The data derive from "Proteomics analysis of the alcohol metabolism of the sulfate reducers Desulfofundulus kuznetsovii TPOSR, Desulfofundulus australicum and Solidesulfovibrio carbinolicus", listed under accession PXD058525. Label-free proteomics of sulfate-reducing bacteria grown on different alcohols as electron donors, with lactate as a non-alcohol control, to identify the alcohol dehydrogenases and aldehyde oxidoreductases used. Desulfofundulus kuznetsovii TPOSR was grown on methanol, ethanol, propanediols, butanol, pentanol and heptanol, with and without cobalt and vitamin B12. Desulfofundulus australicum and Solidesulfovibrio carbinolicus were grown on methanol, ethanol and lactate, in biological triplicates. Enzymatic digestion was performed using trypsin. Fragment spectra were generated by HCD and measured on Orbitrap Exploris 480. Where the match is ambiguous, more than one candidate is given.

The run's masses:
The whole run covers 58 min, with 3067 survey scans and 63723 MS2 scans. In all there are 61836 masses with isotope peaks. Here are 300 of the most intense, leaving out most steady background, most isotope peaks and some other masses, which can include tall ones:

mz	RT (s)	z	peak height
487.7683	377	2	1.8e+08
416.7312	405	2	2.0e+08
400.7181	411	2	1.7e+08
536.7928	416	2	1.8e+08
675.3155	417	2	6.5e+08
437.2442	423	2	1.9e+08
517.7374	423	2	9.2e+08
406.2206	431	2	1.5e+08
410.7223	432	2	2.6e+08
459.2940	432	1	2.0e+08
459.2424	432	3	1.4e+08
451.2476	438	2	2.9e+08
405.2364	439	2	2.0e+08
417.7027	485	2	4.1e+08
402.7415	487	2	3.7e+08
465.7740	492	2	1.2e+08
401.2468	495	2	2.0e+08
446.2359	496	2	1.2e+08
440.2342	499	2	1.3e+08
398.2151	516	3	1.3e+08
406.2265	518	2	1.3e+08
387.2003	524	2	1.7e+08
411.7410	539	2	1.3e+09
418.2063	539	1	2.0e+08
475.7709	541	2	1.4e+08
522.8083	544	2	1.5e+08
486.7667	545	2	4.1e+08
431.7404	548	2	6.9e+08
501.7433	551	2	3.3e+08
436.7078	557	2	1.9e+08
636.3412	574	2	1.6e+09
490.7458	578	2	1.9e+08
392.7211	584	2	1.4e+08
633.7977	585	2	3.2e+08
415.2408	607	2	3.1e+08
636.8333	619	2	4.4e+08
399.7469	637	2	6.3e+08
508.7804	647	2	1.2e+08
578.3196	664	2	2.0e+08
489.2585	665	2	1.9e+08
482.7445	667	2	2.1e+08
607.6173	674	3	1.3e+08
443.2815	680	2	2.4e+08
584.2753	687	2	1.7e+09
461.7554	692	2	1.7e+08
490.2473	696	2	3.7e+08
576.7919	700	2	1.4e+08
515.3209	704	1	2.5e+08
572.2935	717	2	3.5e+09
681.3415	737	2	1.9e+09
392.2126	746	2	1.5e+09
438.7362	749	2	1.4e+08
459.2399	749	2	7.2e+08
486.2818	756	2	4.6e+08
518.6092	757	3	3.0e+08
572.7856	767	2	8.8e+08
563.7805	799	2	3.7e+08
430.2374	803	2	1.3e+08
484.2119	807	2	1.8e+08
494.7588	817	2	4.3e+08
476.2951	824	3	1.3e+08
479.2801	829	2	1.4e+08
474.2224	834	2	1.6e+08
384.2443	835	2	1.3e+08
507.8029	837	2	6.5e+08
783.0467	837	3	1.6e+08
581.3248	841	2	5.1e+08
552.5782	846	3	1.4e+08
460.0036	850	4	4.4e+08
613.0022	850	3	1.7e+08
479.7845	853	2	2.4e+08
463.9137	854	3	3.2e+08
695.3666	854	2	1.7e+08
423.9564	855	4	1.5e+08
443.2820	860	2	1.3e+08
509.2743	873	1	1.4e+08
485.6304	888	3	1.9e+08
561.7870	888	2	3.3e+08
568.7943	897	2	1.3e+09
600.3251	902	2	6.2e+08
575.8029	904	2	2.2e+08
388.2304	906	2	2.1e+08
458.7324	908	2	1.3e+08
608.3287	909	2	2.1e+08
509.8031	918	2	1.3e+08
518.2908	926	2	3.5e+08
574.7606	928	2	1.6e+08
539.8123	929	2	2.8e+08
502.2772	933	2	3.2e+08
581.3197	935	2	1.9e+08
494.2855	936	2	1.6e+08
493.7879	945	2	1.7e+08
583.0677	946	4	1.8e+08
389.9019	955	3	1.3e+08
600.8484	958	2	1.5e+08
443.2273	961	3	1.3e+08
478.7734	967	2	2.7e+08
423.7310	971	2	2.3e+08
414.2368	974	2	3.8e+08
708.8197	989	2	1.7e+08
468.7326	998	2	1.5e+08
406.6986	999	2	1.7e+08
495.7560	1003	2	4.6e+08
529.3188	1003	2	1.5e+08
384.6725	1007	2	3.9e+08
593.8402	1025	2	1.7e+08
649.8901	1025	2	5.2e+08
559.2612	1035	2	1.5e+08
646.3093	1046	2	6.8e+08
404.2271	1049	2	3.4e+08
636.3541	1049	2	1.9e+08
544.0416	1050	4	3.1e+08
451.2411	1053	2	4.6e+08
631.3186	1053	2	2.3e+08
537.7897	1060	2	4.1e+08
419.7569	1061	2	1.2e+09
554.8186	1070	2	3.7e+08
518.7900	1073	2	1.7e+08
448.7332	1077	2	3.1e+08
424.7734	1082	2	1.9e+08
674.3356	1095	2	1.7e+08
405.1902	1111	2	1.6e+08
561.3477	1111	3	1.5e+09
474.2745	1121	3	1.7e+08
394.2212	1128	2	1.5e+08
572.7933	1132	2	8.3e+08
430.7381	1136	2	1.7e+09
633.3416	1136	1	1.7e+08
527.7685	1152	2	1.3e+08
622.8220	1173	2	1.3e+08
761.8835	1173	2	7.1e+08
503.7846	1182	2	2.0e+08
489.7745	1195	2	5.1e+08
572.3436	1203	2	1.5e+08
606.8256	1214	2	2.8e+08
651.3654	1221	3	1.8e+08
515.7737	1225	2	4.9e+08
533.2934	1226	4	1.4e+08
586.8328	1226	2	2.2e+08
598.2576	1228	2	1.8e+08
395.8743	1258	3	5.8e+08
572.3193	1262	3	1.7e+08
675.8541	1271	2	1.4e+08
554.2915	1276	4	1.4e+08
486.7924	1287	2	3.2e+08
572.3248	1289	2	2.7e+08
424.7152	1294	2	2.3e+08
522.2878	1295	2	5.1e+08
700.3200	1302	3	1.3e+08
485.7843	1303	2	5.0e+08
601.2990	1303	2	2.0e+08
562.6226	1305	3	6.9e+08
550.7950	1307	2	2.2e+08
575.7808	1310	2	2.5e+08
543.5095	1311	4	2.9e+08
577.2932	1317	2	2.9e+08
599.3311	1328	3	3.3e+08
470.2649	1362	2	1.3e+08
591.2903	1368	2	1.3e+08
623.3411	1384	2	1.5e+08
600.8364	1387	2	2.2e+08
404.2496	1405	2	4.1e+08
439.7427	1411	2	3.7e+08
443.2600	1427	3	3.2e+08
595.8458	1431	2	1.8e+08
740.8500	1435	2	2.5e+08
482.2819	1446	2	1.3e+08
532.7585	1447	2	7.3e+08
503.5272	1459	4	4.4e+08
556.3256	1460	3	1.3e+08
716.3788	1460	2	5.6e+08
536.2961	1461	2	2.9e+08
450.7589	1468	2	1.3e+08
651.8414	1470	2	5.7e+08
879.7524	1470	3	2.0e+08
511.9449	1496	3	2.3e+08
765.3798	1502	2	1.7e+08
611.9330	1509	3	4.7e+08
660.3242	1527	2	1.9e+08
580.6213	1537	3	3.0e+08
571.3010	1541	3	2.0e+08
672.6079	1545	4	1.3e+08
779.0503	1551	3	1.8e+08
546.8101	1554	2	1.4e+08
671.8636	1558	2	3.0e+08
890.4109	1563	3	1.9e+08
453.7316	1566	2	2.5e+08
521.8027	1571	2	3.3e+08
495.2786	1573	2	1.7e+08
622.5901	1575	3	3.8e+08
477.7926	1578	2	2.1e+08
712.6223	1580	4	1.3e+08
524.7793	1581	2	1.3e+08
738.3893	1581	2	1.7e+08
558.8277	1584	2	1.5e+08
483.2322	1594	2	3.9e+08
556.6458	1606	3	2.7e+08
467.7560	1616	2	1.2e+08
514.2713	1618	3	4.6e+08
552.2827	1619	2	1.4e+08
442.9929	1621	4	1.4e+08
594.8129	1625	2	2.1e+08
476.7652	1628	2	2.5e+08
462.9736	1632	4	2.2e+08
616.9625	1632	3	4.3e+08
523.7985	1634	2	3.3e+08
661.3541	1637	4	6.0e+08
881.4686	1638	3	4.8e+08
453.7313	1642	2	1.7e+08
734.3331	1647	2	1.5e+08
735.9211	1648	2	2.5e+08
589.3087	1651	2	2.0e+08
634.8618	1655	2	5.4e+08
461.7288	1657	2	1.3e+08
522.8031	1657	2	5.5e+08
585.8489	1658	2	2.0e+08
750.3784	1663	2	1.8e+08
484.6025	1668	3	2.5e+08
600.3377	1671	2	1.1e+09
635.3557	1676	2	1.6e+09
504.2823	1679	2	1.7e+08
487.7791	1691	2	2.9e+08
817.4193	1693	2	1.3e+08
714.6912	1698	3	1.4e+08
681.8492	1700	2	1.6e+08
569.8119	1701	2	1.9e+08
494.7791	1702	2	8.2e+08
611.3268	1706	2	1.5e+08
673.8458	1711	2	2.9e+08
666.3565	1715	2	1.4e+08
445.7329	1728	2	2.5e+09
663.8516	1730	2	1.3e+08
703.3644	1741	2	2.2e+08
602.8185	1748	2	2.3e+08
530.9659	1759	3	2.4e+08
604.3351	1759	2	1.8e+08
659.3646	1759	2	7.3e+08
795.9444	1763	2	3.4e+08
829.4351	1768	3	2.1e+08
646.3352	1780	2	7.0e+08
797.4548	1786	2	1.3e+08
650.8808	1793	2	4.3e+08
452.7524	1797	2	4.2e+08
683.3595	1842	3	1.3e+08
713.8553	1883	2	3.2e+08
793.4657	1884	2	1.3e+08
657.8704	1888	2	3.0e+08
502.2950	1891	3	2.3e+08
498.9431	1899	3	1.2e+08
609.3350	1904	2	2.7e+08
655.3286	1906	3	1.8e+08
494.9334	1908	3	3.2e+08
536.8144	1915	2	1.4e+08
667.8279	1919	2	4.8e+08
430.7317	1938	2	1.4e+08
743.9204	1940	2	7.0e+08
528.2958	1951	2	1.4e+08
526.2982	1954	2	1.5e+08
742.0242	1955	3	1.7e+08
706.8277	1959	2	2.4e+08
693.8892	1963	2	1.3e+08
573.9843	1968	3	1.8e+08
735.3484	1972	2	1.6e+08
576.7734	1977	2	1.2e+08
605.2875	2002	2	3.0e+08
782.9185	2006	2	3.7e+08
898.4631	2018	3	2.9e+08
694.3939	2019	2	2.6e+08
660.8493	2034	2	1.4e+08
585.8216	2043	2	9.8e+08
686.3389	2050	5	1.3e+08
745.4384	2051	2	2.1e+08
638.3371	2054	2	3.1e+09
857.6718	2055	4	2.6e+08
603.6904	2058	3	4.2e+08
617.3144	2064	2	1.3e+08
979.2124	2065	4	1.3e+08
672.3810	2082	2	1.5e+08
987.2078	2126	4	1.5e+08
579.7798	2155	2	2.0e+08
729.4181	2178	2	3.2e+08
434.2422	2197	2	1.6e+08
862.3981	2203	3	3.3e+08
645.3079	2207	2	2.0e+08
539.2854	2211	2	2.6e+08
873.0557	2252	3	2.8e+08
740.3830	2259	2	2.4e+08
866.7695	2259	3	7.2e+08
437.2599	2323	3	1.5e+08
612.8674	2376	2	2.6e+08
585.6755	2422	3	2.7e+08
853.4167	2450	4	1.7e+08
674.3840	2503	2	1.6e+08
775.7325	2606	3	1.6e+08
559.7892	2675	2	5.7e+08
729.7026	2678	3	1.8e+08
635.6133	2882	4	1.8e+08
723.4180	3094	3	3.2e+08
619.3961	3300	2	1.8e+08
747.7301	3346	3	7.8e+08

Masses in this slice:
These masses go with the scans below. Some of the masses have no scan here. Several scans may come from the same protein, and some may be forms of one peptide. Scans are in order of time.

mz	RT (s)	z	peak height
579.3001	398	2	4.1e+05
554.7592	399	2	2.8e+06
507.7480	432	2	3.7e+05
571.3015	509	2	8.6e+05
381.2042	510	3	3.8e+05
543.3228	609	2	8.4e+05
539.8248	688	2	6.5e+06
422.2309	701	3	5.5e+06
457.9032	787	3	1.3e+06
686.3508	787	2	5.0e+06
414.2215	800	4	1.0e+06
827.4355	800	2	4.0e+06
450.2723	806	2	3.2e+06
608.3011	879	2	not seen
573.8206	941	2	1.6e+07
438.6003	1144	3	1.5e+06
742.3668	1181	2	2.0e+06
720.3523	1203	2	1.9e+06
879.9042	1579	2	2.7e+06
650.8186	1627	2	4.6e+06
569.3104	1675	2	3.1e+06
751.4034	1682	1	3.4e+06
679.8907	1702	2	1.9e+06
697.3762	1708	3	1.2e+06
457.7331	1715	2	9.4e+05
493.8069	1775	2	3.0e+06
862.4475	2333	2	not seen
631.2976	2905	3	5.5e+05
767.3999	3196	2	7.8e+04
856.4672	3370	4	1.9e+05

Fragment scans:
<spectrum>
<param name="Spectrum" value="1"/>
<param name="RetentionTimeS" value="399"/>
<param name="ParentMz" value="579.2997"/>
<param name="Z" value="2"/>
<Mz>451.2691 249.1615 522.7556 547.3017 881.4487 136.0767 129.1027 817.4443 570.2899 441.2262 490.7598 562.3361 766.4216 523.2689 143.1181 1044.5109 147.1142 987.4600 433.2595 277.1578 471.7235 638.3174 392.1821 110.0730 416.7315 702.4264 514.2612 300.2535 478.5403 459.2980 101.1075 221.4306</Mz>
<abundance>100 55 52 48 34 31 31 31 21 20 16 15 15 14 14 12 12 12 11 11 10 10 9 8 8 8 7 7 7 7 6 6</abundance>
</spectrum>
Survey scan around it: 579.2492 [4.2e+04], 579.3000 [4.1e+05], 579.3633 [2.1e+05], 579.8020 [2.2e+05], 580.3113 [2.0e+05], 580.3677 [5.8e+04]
Assignments: y1 147.1142; y5 638.3174; y6 766.4216; y7 881.4487; y7++ 441.2262; y8 1044.5109; y8++ 522.7556; b2 277.1578; b3 392.1821; y1-H2O 129.1027; y4-CH4SO 459.2980; y7-CH4SO 817.4443; y8-CH4SO++ 490.7598; a2 249.1615; p-CH4SO++ 547.3017; p-H2O++ 570.2899; imm. K 101.1075; imm. Y 136.0767
Likeliest peptide: LYDKDKM[Oxidation]TK - 0.99

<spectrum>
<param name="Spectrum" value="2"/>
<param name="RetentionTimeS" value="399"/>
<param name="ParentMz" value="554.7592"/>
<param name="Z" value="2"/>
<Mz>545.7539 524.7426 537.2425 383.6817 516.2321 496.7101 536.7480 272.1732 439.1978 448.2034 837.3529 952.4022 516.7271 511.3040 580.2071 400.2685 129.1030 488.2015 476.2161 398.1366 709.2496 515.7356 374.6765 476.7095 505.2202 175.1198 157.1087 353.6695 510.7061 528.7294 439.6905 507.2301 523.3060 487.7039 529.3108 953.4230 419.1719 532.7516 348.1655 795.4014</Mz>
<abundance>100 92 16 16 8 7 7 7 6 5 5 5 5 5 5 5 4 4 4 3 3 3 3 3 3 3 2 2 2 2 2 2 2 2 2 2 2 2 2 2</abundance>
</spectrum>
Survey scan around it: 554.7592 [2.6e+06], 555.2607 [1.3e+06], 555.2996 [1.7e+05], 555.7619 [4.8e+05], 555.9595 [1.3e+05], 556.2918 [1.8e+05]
Assignments: -
Likeliest peptide: no peptide assigned

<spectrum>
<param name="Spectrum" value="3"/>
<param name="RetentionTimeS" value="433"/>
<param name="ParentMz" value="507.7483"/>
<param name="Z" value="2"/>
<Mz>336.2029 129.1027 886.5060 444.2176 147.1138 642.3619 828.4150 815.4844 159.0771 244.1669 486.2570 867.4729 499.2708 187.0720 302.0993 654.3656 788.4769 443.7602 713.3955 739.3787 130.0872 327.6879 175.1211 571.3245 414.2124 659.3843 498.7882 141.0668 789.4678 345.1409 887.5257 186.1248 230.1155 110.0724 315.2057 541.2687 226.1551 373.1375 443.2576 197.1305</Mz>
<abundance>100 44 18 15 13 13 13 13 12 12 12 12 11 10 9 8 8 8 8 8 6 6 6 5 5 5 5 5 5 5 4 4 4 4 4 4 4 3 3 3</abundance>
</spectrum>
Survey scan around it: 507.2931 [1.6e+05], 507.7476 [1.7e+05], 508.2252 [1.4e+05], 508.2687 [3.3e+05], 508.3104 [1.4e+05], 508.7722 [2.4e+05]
Assignments: y1 147.1138; y2 244.1669; y3 315.2057; y4 443.2576; y5 571.3245; y6 642.3619; y7 713.3955; y8 828.4150; b2 187.0720; b3 302.0993; b4 373.1375; y1-H2O 129.1027; y1-NH3 130.0872; y2-H2O 226.1551; a2 159.0771; a4 345.1409
Likeliest peptide: ADDAAQQAPK - 0.99

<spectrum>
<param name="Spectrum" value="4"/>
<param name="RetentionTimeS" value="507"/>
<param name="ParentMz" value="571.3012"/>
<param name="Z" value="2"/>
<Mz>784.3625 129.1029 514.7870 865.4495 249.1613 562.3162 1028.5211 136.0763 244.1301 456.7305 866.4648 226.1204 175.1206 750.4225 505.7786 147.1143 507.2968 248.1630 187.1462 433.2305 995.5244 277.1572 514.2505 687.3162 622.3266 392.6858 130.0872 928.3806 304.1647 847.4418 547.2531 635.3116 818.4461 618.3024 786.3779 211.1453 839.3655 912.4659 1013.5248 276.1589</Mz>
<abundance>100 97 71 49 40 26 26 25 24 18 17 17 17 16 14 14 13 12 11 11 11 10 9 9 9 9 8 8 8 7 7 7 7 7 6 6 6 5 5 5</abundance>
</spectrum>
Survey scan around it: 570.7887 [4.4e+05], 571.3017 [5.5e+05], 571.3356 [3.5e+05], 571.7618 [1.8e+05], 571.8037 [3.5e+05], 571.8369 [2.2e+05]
Relative to scan 1, this peptide measures about 16.00 Da lighter. The peaks in common include that scan's b2 and y1. Moved by the same mass, divided by the ion's charge: scan 1's y5 to 622.3266, y6 to 750.4225, y7 to 865.4495, y7++ to 433.2305, y8 to 1028.5211.
Assignments: y1 147.1143; y2 248.1630; y4 507.2968; y5 622.3266; y6 750.4225; y7 865.4495; y7++ 433.2305; y8 1028.5211; b2 277.1572; b5 635.3116; y1-H2O 129.1029; y1-NH3 130.0872; y7-H2O 847.4418; a2 249.1613; imm. Y 136.0763
Likeliest peptide: LYDKDKMTK - 0.99

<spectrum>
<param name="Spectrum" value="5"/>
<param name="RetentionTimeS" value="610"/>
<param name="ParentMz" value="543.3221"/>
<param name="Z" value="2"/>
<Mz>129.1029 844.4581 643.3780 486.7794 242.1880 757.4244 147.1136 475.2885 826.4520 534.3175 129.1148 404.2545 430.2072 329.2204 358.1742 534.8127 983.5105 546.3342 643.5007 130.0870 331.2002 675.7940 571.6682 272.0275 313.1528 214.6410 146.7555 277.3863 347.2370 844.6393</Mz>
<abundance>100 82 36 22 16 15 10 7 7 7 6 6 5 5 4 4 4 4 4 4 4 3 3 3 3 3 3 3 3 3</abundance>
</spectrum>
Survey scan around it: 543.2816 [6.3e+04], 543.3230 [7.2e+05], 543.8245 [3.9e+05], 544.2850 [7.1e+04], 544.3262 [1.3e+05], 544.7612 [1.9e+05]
Assignments: y1 147.1136; y4 404.2545; y5 475.2885; y6 546.3342; y7 643.3780; y8 757.4244; y9 844.4581; y10++ 486.7794; b2 242.1880; b3 329.2204; b9 826.4520; y1-H2O 129.1029; y1-NH3 130.0870; p-H2O++ 534.3175; p-NH3++ 534.8127
Likeliest peptide: LKSNPAAGSLK - 0.99

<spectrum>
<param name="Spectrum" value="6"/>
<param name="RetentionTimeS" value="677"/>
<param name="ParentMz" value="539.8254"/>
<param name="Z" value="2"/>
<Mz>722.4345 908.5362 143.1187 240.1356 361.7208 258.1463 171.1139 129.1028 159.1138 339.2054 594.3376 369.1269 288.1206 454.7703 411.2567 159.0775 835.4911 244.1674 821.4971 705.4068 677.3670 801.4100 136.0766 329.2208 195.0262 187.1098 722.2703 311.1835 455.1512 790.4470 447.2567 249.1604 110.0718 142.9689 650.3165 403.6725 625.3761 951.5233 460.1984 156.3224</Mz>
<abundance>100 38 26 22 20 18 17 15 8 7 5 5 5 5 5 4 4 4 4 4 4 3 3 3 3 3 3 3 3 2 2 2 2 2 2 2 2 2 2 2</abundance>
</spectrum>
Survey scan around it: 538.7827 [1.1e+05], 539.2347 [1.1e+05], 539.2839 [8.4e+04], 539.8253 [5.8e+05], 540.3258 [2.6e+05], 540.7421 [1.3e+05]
Assignments: y2 244.1674; y6 625.3761; y7 722.4345; y7++ 361.7208; y8 821.4971; y8++ 411.2567; y9 908.5362; y9++ 454.7703; b2 171.1139; b3 258.1463; b9 835.4911; y1-H2O 129.1028; y7-NH3 705.4068; b3-H2O 240.1356; b4-H2O 339.2054; a2 143.1187; int. VS-CO 159.1138; int. VS 187.1098; int. PGR 311.1835
Likeliest peptide: AVSVPGRPAPK - 0.99

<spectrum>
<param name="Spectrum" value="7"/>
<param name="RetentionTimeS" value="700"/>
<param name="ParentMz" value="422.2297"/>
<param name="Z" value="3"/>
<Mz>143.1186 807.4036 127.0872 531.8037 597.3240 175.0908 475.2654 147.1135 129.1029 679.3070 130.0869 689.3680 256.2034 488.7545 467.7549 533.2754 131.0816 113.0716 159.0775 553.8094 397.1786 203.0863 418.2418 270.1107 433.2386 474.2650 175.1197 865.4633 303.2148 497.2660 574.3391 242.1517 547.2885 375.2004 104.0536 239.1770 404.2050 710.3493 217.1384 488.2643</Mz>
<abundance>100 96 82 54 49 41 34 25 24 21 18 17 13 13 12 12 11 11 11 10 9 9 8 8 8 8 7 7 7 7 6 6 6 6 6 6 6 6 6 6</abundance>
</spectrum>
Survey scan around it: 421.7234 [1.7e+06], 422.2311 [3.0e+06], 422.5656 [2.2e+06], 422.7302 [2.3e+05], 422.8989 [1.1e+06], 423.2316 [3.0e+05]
Assignments: y1 147.1135; y2 303.2148; y3 418.2418; b5 533.2754; y1-H2O 129.1029; y1-NH3 130.0869; imm. M 104.0536
Likeliest peptide: KM[Oxidation]GISSNIDRK - 0.75

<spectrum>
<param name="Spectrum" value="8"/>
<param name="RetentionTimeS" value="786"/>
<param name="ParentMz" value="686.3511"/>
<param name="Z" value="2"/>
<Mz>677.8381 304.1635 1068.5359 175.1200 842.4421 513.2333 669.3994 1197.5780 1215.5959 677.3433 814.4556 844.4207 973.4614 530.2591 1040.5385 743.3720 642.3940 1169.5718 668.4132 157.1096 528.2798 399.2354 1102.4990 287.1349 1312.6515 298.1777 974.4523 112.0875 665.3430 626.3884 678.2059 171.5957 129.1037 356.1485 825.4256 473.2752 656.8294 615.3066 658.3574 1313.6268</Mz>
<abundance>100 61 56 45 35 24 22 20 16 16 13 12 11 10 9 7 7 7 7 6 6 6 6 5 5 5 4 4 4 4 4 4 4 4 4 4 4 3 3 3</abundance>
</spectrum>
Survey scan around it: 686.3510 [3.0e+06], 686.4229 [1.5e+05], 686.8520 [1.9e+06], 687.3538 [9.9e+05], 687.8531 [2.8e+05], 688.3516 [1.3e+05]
Assignments: y1 175.1200; y2 304.1635; y4 530.2591; y8 844.4207; y9 973.4614; y10 1102.4990; y11 1215.5959; b3 399.2354; b4 528.2798; b5 615.3066; b7 743.3720; b8 842.4421; b10 1068.5359; b11 1197.5780; y1-H2O 157.1096; y2-NH3 287.1349; y4-NH3 513.2333; a10 1040.5385; p-H2O++ 677.3433; p-NH3++ 677.8381; int. PEE 356.1485; imm. R-NH3 112.0875
Likeliest peptide: RLEESAGVPEER - 0.99

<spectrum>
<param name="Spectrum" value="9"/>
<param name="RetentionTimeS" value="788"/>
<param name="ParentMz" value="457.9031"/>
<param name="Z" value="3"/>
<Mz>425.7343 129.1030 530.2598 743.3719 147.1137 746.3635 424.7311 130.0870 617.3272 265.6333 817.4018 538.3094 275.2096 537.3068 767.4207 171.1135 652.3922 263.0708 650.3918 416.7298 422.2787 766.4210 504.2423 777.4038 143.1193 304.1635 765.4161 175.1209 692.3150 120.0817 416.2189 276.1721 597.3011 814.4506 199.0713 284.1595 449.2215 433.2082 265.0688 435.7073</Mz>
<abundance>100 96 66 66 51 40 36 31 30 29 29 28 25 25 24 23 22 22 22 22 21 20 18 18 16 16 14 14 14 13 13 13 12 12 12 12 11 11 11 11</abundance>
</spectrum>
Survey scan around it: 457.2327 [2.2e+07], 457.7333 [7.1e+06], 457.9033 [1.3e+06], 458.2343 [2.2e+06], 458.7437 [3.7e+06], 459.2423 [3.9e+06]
Same neutral mass as scan 8, at another charge and at about the same time. The peaks in common include scan 8's b7, y1, y2 and y4.
Assignments: y1 175.1209; y2 304.1635; y3 433.2082; y4 530.2598; y4++ 265.6333; b7 743.3719; b5-H2O 597.3011
Likeliest peptide: RLEESAGVPEER - 0.90
Another precursor seems to contribute: M[Oxidation]DIDFKK (2+, m/z 456.73): y1 147.1137; b2 263.0708; y2 275.2096; y3 422.2787; y4 537.3068; y5 650.3918; y6 765.4161

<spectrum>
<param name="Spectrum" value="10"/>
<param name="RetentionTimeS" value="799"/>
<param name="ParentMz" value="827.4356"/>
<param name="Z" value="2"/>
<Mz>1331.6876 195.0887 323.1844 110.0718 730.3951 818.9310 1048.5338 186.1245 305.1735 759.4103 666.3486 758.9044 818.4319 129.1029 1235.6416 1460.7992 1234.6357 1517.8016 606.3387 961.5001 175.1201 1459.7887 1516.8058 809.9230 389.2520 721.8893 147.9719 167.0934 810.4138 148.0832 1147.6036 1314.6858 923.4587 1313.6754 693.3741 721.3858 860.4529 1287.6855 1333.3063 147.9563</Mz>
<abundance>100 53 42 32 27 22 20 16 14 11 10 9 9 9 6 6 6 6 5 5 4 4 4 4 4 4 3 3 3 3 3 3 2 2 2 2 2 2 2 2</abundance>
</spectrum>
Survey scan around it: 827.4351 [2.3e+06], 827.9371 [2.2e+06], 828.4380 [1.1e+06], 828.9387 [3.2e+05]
Assignments: y1 175.1201; y3 389.2520; y8 860.4529; y9 961.5001; y10 1048.5338; y11 1147.6036; y12 1234.6357; y13 1331.6876; y13++ 666.3486; y14 1459.7887; y14++ 730.3951; y15 1516.8058; y15++ 758.9044; b2 195.0887; b3 323.1844; b6 606.3387; b7 693.3741; b9 923.4587; y13-H2O 1313.6754; y14-H2O++ 721.3858; y14-NH3++ 721.8893; b3-H2O 305.1735; a2 167.0934; p-H2O++ 818.4319; int. GK 186.1245; imm. H 110.0718; y15++ 13C 759.4103; y12 13C 1235.6416; y13-H2O 13C 1314.6858; y14 13C 1460.7992; y15 13C 1517.8016
Likeliest peptide: HGKPSVSTEGGVETLR - 0.99

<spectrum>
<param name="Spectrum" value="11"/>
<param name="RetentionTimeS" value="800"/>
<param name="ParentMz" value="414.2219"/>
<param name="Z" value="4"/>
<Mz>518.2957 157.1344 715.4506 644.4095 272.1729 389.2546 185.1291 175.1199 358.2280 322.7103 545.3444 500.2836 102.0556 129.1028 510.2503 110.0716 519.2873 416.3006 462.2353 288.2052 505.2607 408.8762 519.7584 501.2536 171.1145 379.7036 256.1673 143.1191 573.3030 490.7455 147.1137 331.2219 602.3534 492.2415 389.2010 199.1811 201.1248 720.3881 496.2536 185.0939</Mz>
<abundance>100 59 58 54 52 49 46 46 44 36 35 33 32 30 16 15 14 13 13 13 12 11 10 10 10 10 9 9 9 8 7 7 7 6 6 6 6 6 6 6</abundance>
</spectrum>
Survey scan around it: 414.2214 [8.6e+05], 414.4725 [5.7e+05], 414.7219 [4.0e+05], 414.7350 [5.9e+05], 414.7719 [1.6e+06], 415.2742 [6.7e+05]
Assignments: y1 175.1199; y2 288.2052; y3 389.2546; y4 518.2957; b9++ 462.2353; b10++ 490.7455; y4-H2O 500.2836; b8-NH3++ 389.2010; b11-H2O++ 510.2503; imm. E 102.0556; imm. H 110.0716
Likeliest peptide: HGKPSVSTEGGVETLR - 0.90

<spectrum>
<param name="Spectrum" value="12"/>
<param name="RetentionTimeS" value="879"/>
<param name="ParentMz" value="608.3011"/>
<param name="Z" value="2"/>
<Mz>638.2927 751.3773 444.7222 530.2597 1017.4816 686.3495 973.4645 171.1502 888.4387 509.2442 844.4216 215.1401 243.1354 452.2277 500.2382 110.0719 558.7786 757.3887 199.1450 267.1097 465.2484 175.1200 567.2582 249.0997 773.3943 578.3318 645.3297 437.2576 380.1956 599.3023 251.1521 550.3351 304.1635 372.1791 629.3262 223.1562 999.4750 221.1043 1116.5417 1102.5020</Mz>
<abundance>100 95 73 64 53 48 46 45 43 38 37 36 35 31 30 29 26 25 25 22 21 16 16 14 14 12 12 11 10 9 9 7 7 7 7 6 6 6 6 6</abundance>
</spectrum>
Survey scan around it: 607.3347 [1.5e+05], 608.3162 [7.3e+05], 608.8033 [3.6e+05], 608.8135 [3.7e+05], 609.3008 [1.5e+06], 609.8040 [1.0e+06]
Against scan 9, the neutral mass is about 156.10 Da lighter. Shared peaks include that scan's y1, y2 and y4.
Assignments: y1 175.1200; y2 304.1635; y4 530.2597; y5 629.3262; y6 686.3495; y7 757.3887; y8 844.4216; y9 973.4645; y10 1102.5020; b2 243.1354; b3 372.1791; a2 215.1401
Likeliest peptide: LEESAGVPEER - 0.99
Another precursor seems to contribute: VVEHLADNYR (2+, m/z 608.32): b2 199.1450; y3 452.2277; b4 465.2484; y4 567.2582; b5 578.3318; y5 638.2927; y6 751.3773; y7 888.4387; y8 1017.4816

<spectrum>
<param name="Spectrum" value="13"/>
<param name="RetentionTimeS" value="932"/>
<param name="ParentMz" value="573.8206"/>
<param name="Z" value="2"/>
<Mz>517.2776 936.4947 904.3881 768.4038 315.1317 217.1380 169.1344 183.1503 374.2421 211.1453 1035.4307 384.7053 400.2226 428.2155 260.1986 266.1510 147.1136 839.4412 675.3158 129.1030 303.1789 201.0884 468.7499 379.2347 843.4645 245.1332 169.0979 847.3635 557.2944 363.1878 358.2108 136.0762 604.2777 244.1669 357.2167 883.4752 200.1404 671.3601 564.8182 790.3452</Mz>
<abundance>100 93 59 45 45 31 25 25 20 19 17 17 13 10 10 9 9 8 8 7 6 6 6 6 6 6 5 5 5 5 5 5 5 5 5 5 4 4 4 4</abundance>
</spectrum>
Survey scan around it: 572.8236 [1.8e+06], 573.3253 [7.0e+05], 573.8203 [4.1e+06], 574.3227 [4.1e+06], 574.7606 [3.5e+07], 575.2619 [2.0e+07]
Assignments: y5 517.2776; y8 768.4038; y8++ 384.7053; y9 839.4412; y10 936.4947; y10++ 468.7499; b2 211.1453; b4 379.2347; b10-H2O 883.4752; a2 183.1503; p-H2O++ 564.8182; int. PA 169.0979; int. AE 201.0884; int. PPA 266.1510
Likeliest peptide: LPPAPGPAEAAR - 0.90
Another precursor seems to contribute: IMGGDAMDNPK (2+, m/z 574.76): y1 147.1136; y2 244.1669; b2 245.1332; y3 358.2108; y5 604.2777; y6 675.3158; y7 790.3452; y8 847.3635; y9 904.3881; y10 1035.4307

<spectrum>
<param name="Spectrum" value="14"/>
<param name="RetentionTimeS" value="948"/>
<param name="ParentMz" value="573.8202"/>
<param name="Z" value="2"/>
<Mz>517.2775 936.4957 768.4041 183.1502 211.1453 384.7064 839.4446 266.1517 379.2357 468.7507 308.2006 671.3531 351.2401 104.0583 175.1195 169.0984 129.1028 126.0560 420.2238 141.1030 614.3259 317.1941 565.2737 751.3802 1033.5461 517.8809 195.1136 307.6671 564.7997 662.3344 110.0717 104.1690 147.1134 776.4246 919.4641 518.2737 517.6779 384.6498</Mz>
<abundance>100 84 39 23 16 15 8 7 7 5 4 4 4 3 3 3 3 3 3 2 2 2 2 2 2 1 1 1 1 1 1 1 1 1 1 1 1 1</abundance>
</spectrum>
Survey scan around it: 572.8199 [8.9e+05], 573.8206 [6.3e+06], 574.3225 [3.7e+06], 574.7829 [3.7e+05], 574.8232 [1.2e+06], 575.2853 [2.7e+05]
The same precursor as scan 13 and at about the same time. Recurring here: scan 13's b2, b4, y5, y8, y8++, y9, y10 and y10++.
Assignments: y1 175.1195; y3 317.1941; y5 517.2775; y6 614.3259; y6++ 307.6671; y7 671.3531; y8 768.4041; y8++ 384.7064; y9 839.4446; y9++ 420.2238; y10 936.4957; y10++ 468.7507; y11 1033.5461; b2 211.1453; b3 308.2006; b4 379.2357; y8-NH3 751.3802; y10-NH3 919.4641; a2 183.1502; a4 351.2401; int. PA-CO 141.1030; int. PA 169.0984; int. PP 195.1136; int. PPA 266.1517
Likeliest peptide: LPPAPGPAEAAR - 0.99

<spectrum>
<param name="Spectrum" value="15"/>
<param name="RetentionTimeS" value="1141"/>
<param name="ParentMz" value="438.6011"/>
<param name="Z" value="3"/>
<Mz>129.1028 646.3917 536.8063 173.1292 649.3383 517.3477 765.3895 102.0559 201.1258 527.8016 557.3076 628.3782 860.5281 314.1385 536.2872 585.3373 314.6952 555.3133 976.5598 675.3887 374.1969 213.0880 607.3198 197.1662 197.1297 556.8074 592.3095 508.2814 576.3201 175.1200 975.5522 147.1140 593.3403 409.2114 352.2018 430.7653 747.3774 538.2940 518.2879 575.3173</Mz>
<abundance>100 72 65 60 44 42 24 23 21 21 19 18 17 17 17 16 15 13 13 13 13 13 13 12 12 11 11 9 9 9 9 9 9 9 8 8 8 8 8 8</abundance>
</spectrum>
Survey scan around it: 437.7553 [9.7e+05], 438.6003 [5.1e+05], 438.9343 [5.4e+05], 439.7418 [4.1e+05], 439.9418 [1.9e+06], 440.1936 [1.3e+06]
Assignments: y1 147.1140; y4 517.3477; y5 646.3917; y7 860.5281; y7++ 430.7653; y8 975.5522; y9++ 536.8063; b5 555.3133; y1-H2O 129.1028; y5-H2O 628.3782; y5-H2O++ 314.6952; y9-H2O++ 527.8016; b5-NH3 538.2940; int. PDT 314.1385; imm. E 102.0559
Likeliest peptide: KLPDTLETLRK - 0.99

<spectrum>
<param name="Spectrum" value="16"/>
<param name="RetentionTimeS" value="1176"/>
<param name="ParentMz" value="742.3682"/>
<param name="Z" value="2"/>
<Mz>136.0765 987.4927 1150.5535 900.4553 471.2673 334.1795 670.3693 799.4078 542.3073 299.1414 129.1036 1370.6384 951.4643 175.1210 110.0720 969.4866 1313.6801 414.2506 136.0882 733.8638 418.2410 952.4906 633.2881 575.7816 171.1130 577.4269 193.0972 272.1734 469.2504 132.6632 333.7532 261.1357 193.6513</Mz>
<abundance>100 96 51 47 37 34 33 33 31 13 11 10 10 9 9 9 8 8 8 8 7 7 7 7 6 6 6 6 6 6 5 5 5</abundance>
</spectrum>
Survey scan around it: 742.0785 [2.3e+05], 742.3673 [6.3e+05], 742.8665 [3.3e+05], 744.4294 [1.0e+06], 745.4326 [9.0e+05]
Assignments: y1 175.1210; y4 414.2506; y5 471.2673; y6 542.3073; y7 670.3693; y8 799.4078; y9 900.4553; y10 987.4927; y11 1150.5535; y11++ 575.7816; y13 1370.6384; b2 171.1130; b3 334.1795; y10-H2O 969.4866; p-NH3++ 733.8638; imm. Y 136.0765
Likeliest peptide: LGYYSTEQAGPAAR - 0.99

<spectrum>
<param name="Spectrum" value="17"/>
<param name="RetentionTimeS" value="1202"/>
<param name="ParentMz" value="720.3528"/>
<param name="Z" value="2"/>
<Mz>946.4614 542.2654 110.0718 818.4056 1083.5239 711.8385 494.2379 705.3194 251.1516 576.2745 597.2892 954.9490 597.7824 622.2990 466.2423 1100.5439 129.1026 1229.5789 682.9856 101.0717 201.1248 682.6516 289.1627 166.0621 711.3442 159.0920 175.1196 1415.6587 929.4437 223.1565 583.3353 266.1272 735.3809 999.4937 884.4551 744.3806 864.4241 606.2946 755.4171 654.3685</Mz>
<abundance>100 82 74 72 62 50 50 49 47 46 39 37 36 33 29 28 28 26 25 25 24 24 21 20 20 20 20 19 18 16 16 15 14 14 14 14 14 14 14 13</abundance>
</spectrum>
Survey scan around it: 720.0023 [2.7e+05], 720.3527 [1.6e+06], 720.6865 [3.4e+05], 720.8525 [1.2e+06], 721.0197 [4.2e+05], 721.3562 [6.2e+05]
Assignments: y1 175.1196; y2 289.1627; y5 576.2745; y6 705.3194; y7 818.4056; y8 946.4614; y9 1083.5239; y9++ 542.2654; y10++ 606.2946; b4 494.2379; b5 622.2990; b6 735.3809; b7 864.4241; y8-NH3 929.4437; y10-H2O++ 597.2892; y10-NH3++ 597.7824; a2 201.1248; a4 466.2423; p-H2O++ 711.3442; p-NH3++ 711.8385; int. QH 266.1272; imm. Q 101.0717; imm. H 110.0718
Likeliest peptide: DLQHQLEGTENR - 0.99

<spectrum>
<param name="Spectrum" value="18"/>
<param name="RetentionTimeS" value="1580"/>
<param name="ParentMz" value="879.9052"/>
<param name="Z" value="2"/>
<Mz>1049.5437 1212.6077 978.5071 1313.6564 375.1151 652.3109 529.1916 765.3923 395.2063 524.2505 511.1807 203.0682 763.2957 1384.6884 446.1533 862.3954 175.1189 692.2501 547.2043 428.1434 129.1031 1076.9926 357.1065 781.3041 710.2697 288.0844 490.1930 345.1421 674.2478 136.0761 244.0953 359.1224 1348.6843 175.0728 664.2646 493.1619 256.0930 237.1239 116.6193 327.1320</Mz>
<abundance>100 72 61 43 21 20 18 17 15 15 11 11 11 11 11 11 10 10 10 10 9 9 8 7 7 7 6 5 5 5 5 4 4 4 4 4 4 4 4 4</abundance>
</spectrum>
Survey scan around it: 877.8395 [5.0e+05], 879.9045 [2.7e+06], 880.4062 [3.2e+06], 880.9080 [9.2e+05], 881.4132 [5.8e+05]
Assignments: y1 175.1189; y3 395.2063; y4 524.2505; y5 652.3109; y6 765.3923; y8 978.5071; y9 1049.5437; y10 1212.6077; y11 1313.6564; y12 1384.6884; b2 203.0682; b4 375.1151; b5 446.1533; b6 547.2043; b7 710.2697; b8 781.3041; b4-H2O 357.1065; b5-H2O 428.1434; b6-H2O 529.1916; b7-H2O 692.2501; b8-H2O 763.2957; a2 175.0728; int. GDA 244.0953; int. DGD 288.0844; int. GDAT 345.1421; int. DGDA 359.1224; imm. Y 136.0761
Likeliest peptide: SDGDATYAVNLQEGYR - 0.99

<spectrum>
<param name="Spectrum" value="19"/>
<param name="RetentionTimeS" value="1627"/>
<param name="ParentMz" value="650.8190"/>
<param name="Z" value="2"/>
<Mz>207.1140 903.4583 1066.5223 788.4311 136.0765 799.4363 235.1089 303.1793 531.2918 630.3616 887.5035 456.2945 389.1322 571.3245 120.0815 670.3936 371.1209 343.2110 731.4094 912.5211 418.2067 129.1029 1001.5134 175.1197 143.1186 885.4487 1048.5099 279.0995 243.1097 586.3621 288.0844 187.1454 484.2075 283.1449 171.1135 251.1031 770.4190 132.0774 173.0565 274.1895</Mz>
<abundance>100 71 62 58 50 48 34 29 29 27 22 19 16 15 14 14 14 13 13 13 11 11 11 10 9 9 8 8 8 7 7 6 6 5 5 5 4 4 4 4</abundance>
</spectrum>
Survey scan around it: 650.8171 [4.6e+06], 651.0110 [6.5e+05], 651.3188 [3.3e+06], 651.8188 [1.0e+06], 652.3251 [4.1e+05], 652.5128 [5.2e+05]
Assignments: y1 175.1197; y3 303.1793; y4 418.2067; y5 531.2918; y6 630.3616; y7 731.4094; y8 788.4311; y9 903.4583; y10 1066.5223; b2 235.1089; y8-H2O 770.4190; y9-H2O 885.4487; y10-H2O 1048.5099; a2 207.1140; int. DG 173.0565; int. YD-CO 251.1031; int. YD 279.0995; imm. F 120.0815; imm. Y 136.0765
Likeliest peptide: SFYDGTVIDGAR - 0.99

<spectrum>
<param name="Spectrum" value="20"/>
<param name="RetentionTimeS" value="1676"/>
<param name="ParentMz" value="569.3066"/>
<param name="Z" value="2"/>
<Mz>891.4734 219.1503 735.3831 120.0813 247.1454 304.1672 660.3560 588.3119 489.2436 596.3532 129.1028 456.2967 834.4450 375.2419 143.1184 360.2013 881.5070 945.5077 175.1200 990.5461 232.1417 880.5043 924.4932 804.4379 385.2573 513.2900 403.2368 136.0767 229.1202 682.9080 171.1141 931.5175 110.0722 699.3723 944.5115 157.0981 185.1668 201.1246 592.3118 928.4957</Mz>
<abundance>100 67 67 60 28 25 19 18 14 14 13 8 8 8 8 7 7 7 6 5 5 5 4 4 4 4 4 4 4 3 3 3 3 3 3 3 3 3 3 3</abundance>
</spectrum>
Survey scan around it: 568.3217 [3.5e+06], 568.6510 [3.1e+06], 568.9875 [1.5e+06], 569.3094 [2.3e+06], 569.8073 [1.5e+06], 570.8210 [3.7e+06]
Assignments: y1 175.1200; y2 232.1417; y3 360.2013; y4 489.2436; y5 588.3119; y6 735.3831; y7 834.4450; y8 891.4734; y9 990.5461; b2 247.1454; b3 304.1672; b4 403.2368; a2 219.1503; a4 375.2419; int. VG-CO 129.1028; int. VG 157.0981; int. VE-CO 201.1246; int. VE 229.1202; imm. F 120.0813
Likeliest peptide: FVGVFVEQGR - 0.99

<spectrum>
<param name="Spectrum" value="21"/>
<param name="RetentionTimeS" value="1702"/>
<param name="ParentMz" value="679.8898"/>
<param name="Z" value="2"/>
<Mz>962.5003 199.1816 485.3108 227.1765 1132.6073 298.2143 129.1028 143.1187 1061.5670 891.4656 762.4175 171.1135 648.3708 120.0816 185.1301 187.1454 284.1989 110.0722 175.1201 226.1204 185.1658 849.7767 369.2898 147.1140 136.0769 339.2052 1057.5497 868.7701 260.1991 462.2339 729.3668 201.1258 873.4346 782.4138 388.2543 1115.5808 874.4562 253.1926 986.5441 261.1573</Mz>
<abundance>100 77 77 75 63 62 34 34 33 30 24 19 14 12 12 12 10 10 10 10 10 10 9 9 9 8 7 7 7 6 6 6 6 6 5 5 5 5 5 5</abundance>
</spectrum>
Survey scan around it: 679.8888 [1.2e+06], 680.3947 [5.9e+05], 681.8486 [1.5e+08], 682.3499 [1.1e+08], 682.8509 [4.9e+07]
Assignments: y1 147.1140; y2 260.1991; y3 388.2543; y4 485.3108; y5 648.3708; y6 762.4175; y7 891.4656; y8 962.5003; y9 1061.5670; y10 1132.6073; b2 227.1765; b3 298.2143; y1-H2O 129.1028; y10-NH3 1115.5808; a2 199.1816; int. AV-CO 143.1187; int. AV 171.1135; int. LA 185.1301; int. PQ 226.1204; int. LAV 284.1989; int. PQL 339.2052; imm. Y 136.0769
Likeliest peptide: LLAVAENYPQLK - 0.99

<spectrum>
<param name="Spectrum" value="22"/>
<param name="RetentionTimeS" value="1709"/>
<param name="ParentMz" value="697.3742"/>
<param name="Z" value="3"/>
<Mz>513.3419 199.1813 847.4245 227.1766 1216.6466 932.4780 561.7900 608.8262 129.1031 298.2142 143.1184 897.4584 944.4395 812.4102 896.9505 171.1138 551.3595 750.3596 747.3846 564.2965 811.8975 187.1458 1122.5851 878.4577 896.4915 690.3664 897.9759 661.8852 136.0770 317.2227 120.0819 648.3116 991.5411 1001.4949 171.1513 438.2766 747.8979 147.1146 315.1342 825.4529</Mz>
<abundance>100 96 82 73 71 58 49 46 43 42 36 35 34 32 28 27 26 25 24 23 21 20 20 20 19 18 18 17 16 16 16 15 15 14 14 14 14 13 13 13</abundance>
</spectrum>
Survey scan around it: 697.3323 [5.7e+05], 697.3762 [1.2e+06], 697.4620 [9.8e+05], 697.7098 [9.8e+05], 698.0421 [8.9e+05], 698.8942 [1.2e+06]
Compared with scan 21, this peptide measures about 731.34 Da heavier. Shared peaks include scan 21's b2 and b3. Moved by the same mass: that scan's y1 to 878.4577 (y7 here), y2 to 991.5411 (y8 here), y4 to 1216.6466 (y10 here).
Assignments: y4 564.2965; y6 750.3596; y7 878.4577; y8 991.5411; y10 1216.6466; y10++ 608.8262; y11++ 690.3664; y12++ 747.3846; y13++ 811.8975; y14++ 847.4245; y15++ 896.9505; y16++ 932.4780; b2 227.1766; b3 298.2142; b12-H2O++ 661.8852; a2 199.1813; int. AV-CO 143.1184; int. AV 171.1138; int. AEN 315.1342; imm. F 120.0819; imm. Y 136.0770; y15++ 13C 897.4584
Likeliest peptide: LLAVAENYPQLKADQNFR - 0.99

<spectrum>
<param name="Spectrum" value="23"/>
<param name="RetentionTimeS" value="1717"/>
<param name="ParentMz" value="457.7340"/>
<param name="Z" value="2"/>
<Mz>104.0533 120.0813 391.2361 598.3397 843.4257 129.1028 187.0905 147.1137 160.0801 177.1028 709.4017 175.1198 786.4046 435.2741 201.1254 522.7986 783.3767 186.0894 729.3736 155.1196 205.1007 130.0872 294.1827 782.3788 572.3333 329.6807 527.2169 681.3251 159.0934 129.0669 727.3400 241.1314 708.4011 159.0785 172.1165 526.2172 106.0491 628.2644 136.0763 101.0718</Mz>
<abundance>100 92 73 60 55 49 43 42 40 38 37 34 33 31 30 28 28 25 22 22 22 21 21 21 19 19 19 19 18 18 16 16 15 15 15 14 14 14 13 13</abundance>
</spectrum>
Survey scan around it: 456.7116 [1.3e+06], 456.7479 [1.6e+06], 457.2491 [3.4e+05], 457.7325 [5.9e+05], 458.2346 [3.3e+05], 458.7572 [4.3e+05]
Assignments: y1 175.1198; y3 435.2741; y4 598.3397; y5 729.3736; y6 786.4046; y7 843.4257; b2 129.0669; b3 186.0894; a2 101.0718; imm. M 104.0533; imm. F 120.0813; imm. Y 136.0763
Likeliest peptide: AGGMYFLR - 0.99

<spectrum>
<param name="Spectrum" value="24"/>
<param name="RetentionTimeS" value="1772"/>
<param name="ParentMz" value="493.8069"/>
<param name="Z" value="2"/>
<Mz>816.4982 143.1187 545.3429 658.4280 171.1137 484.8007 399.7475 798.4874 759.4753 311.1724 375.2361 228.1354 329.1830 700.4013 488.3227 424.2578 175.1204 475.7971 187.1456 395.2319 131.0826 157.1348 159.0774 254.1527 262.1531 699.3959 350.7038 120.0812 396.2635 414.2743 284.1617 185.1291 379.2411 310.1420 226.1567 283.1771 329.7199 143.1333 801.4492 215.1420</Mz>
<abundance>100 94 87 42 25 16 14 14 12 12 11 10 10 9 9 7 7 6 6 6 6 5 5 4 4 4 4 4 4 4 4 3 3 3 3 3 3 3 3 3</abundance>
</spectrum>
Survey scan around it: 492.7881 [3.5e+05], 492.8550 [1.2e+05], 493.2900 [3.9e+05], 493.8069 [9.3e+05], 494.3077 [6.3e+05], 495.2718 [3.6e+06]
Assignments: y1 175.1204; y2 262.1531; y3 375.2361; y4 488.3227; y5 545.3429; y6 658.4280; y6++ 329.7199; y7 759.4753; y8 816.4982; b2 171.1137; b3 228.1354; b4 329.1830; y8-H2O 798.4874; y8-H2O++ 399.7475; b4-H2O 311.1724; b5-H2O 424.2578; a2 143.1187; p-H2O++ 484.8007; int. GT-CO 131.0826; int. GT 159.0774; int. TI-CO 187.1456; int. TI 215.1420
Likeliest peptide: GIGTIGLLSR - 0.99

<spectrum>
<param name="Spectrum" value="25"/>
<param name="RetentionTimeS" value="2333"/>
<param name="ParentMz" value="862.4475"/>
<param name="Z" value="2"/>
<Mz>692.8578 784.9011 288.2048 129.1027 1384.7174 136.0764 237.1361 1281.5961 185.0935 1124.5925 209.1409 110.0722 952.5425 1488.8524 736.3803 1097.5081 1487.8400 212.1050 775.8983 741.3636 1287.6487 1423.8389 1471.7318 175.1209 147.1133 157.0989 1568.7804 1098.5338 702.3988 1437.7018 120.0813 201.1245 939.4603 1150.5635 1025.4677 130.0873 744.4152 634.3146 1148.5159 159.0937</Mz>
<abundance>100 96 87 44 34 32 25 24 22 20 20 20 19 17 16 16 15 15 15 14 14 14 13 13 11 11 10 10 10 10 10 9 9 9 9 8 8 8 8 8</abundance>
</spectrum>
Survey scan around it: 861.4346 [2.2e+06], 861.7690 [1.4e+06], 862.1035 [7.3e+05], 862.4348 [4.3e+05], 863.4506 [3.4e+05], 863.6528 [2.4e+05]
Assignments: -
Likeliest peptide: no confident match

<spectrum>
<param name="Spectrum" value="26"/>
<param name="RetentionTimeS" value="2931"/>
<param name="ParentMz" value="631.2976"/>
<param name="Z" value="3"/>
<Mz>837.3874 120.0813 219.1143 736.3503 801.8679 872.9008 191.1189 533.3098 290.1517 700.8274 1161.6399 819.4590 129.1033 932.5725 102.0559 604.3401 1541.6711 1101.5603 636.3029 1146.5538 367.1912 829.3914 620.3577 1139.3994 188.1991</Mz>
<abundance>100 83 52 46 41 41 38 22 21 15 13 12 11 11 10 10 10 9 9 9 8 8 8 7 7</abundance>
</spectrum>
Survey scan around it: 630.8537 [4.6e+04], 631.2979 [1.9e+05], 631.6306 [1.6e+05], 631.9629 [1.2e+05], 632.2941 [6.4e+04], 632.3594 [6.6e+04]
Assignments: -
Likeliest peptide: unassigned

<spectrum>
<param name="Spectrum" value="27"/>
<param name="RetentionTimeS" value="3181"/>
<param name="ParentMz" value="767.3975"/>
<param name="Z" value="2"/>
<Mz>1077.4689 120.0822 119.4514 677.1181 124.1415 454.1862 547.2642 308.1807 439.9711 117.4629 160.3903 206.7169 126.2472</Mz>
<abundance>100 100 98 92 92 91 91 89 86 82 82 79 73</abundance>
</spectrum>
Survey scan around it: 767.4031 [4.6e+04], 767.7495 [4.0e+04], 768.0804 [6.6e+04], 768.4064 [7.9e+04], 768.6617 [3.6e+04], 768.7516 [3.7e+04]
Assignments: b5 547.2642; imm. F 120.0822
Likeliest peptide: RFGDASAGLQQEVR - 0.35

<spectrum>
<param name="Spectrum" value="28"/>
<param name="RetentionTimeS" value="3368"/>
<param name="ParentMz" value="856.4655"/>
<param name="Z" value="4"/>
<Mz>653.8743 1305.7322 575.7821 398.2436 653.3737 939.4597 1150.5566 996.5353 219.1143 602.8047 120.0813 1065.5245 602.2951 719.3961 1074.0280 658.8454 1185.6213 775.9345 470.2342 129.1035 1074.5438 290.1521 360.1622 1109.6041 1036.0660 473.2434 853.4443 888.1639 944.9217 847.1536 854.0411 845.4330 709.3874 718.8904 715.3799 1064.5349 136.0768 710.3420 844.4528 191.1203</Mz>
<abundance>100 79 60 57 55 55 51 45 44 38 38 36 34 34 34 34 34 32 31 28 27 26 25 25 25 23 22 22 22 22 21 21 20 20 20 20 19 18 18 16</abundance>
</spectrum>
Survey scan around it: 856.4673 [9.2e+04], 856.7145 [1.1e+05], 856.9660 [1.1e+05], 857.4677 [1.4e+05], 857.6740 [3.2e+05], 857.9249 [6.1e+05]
Assignments: y10 996.5353; y11 1109.6041; y13 1305.7322; y13++ 653.3737; y14++ 718.8904; b2 219.1143; b3 290.1521; b9 844.4528; b12++ 602.2951; b13++ 658.8454; a2 191.1203; int. MDI 360.1622; int. PFDL 473.2434; imm. F 120.0813; y14++ 13C 719.3961
Likeliest peptide: FAAAQAAGRPFDLVVMDILMPVLSGHEGLAGIR - 0.90

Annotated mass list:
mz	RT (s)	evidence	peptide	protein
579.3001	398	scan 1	LYDKDKM[Oxidation]TK	Uncharacterized protein (A0A4P6HGT0)
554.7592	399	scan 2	unlabelled	-
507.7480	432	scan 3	ADDAAQQAPK	LemA family protein (A0A4P6HJT9)
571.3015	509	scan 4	LYDKDKMTK	Uncharacterized protein (A0A4P6HGT0)
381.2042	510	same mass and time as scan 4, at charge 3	LYDKDKMTK	Uncharacterized protein (A0A4P6HGT0)
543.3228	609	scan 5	LKSNPAAGSLK	Uncharacterized protein (A0A4P6HGT0)
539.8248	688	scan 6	AVSVPGRPAPK	Uncharacterized protein (A0A4P6HGT0)
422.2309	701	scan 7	KM[Oxidation]GISSNIDRK (uncertain)	Sporulation protein YhbH (A0A1M5CSD7), if the peptide is right
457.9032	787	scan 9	RLEESAGVPEER	Two-component system response regulator (A0A4P6HUN4)
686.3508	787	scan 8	RLEESAGVPEER	Two-component system response regulator (A0A4P6HUN4)
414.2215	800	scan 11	HGKPSVSTEGGVETLR	Uncharacterized protein (A0A4P6HGT0)
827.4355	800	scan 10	HGKPSVSTEGGVETLR	Uncharacterized protein (A0A4P6HGT0)
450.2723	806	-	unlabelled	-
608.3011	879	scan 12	LEESAGVPEER	Two-component system response regulator (A0A4P6HUN4)
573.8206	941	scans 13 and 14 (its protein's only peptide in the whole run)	LPPAPGPAEAAR	Response regulatory domain-containing protein (A0A4P6HRV4) (rests on one peptide)
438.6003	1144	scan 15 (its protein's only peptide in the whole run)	KLPDTLETLRK	AI-2E family transporter (A0A4P6HIG7) (rests on one peptide)
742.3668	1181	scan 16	LGYYSTEQAGPAAR	Uncharacterized protein (A0A4P6HGT0)
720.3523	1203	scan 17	DLQHQLEGTENR	LemA family protein (A0A4P6HJT9)
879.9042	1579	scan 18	SDGDATYAVNLQEGYR	Uncharacterized protein (A0A4P6HGT0)
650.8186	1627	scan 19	SFYDGTVIDGAR	Glycosyl transferase (A0A4V0YQI0)
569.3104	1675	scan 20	FVGVFVEQGR	Glycosyl transferase (A0A4V0YQI0)
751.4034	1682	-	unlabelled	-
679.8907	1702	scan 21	LLAVAENYPQLK	LemA family protein (A0A4P6HJT9)
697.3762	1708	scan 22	LLAVAENYPQLKADQNFR	LemA family protein (A0A4P6HJT9)
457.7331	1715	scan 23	AGGMYFLR	Glycosyl transferase (A0A4V0YQI0)
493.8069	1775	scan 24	GIGTIGLLSR	Glycosyl transferase (A0A4V0YQI0)
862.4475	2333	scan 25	unlabelled	-
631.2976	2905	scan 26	unlabelled	-
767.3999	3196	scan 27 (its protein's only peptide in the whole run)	RFGDASAGLQQEVR (only a guess)	Putative transposase, YhgA-like (A0A1M4ZXA2), if the peptide is right (rests on one peptide)
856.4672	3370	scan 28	FAAAQAAGRPFDLVVMDILMPVLSGHEGLAGIR	Two-component system response regulator (A0A4P6HUN4)

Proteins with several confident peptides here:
- Scans 1, 4, 5, 6, 10, 11, 16 and 18: 6 peptides of Uncharacterized protein (C3Y92_02555, A0A4P6HGT0, Solidesulfovibrio carbinolicus). These scans cover residues 48-63, 104-119, 129-153 and 168-187 of its 206 residues.
- Scans 3, 17, 21 and 22: 4 peptides of LemA family protein (C3Y92_07790, A0A4P6HJT9, Solidesulfovibrio carbinolicus). These scans cover residues 111-140 and 182-191 of its 194 residues.
- Scans 8, 9, 12 and 28: 3 peptides of Two-component system response regulator (C3Y92_18975, A0A4P6HUN4, Solidesulfovibrio carbinolicus). These scans cover residues 40-84 of its 153 residues.
- Scans 19, 20, 23 and 24: 4 peptides of Glycosyl transferase (C3Y92_03585, A0A4V0YQI0, Solidesulfovibrio carbinolicus). These scans cover residues 132-143, 174-183, 266-275 and 286-293 of its 311 residues.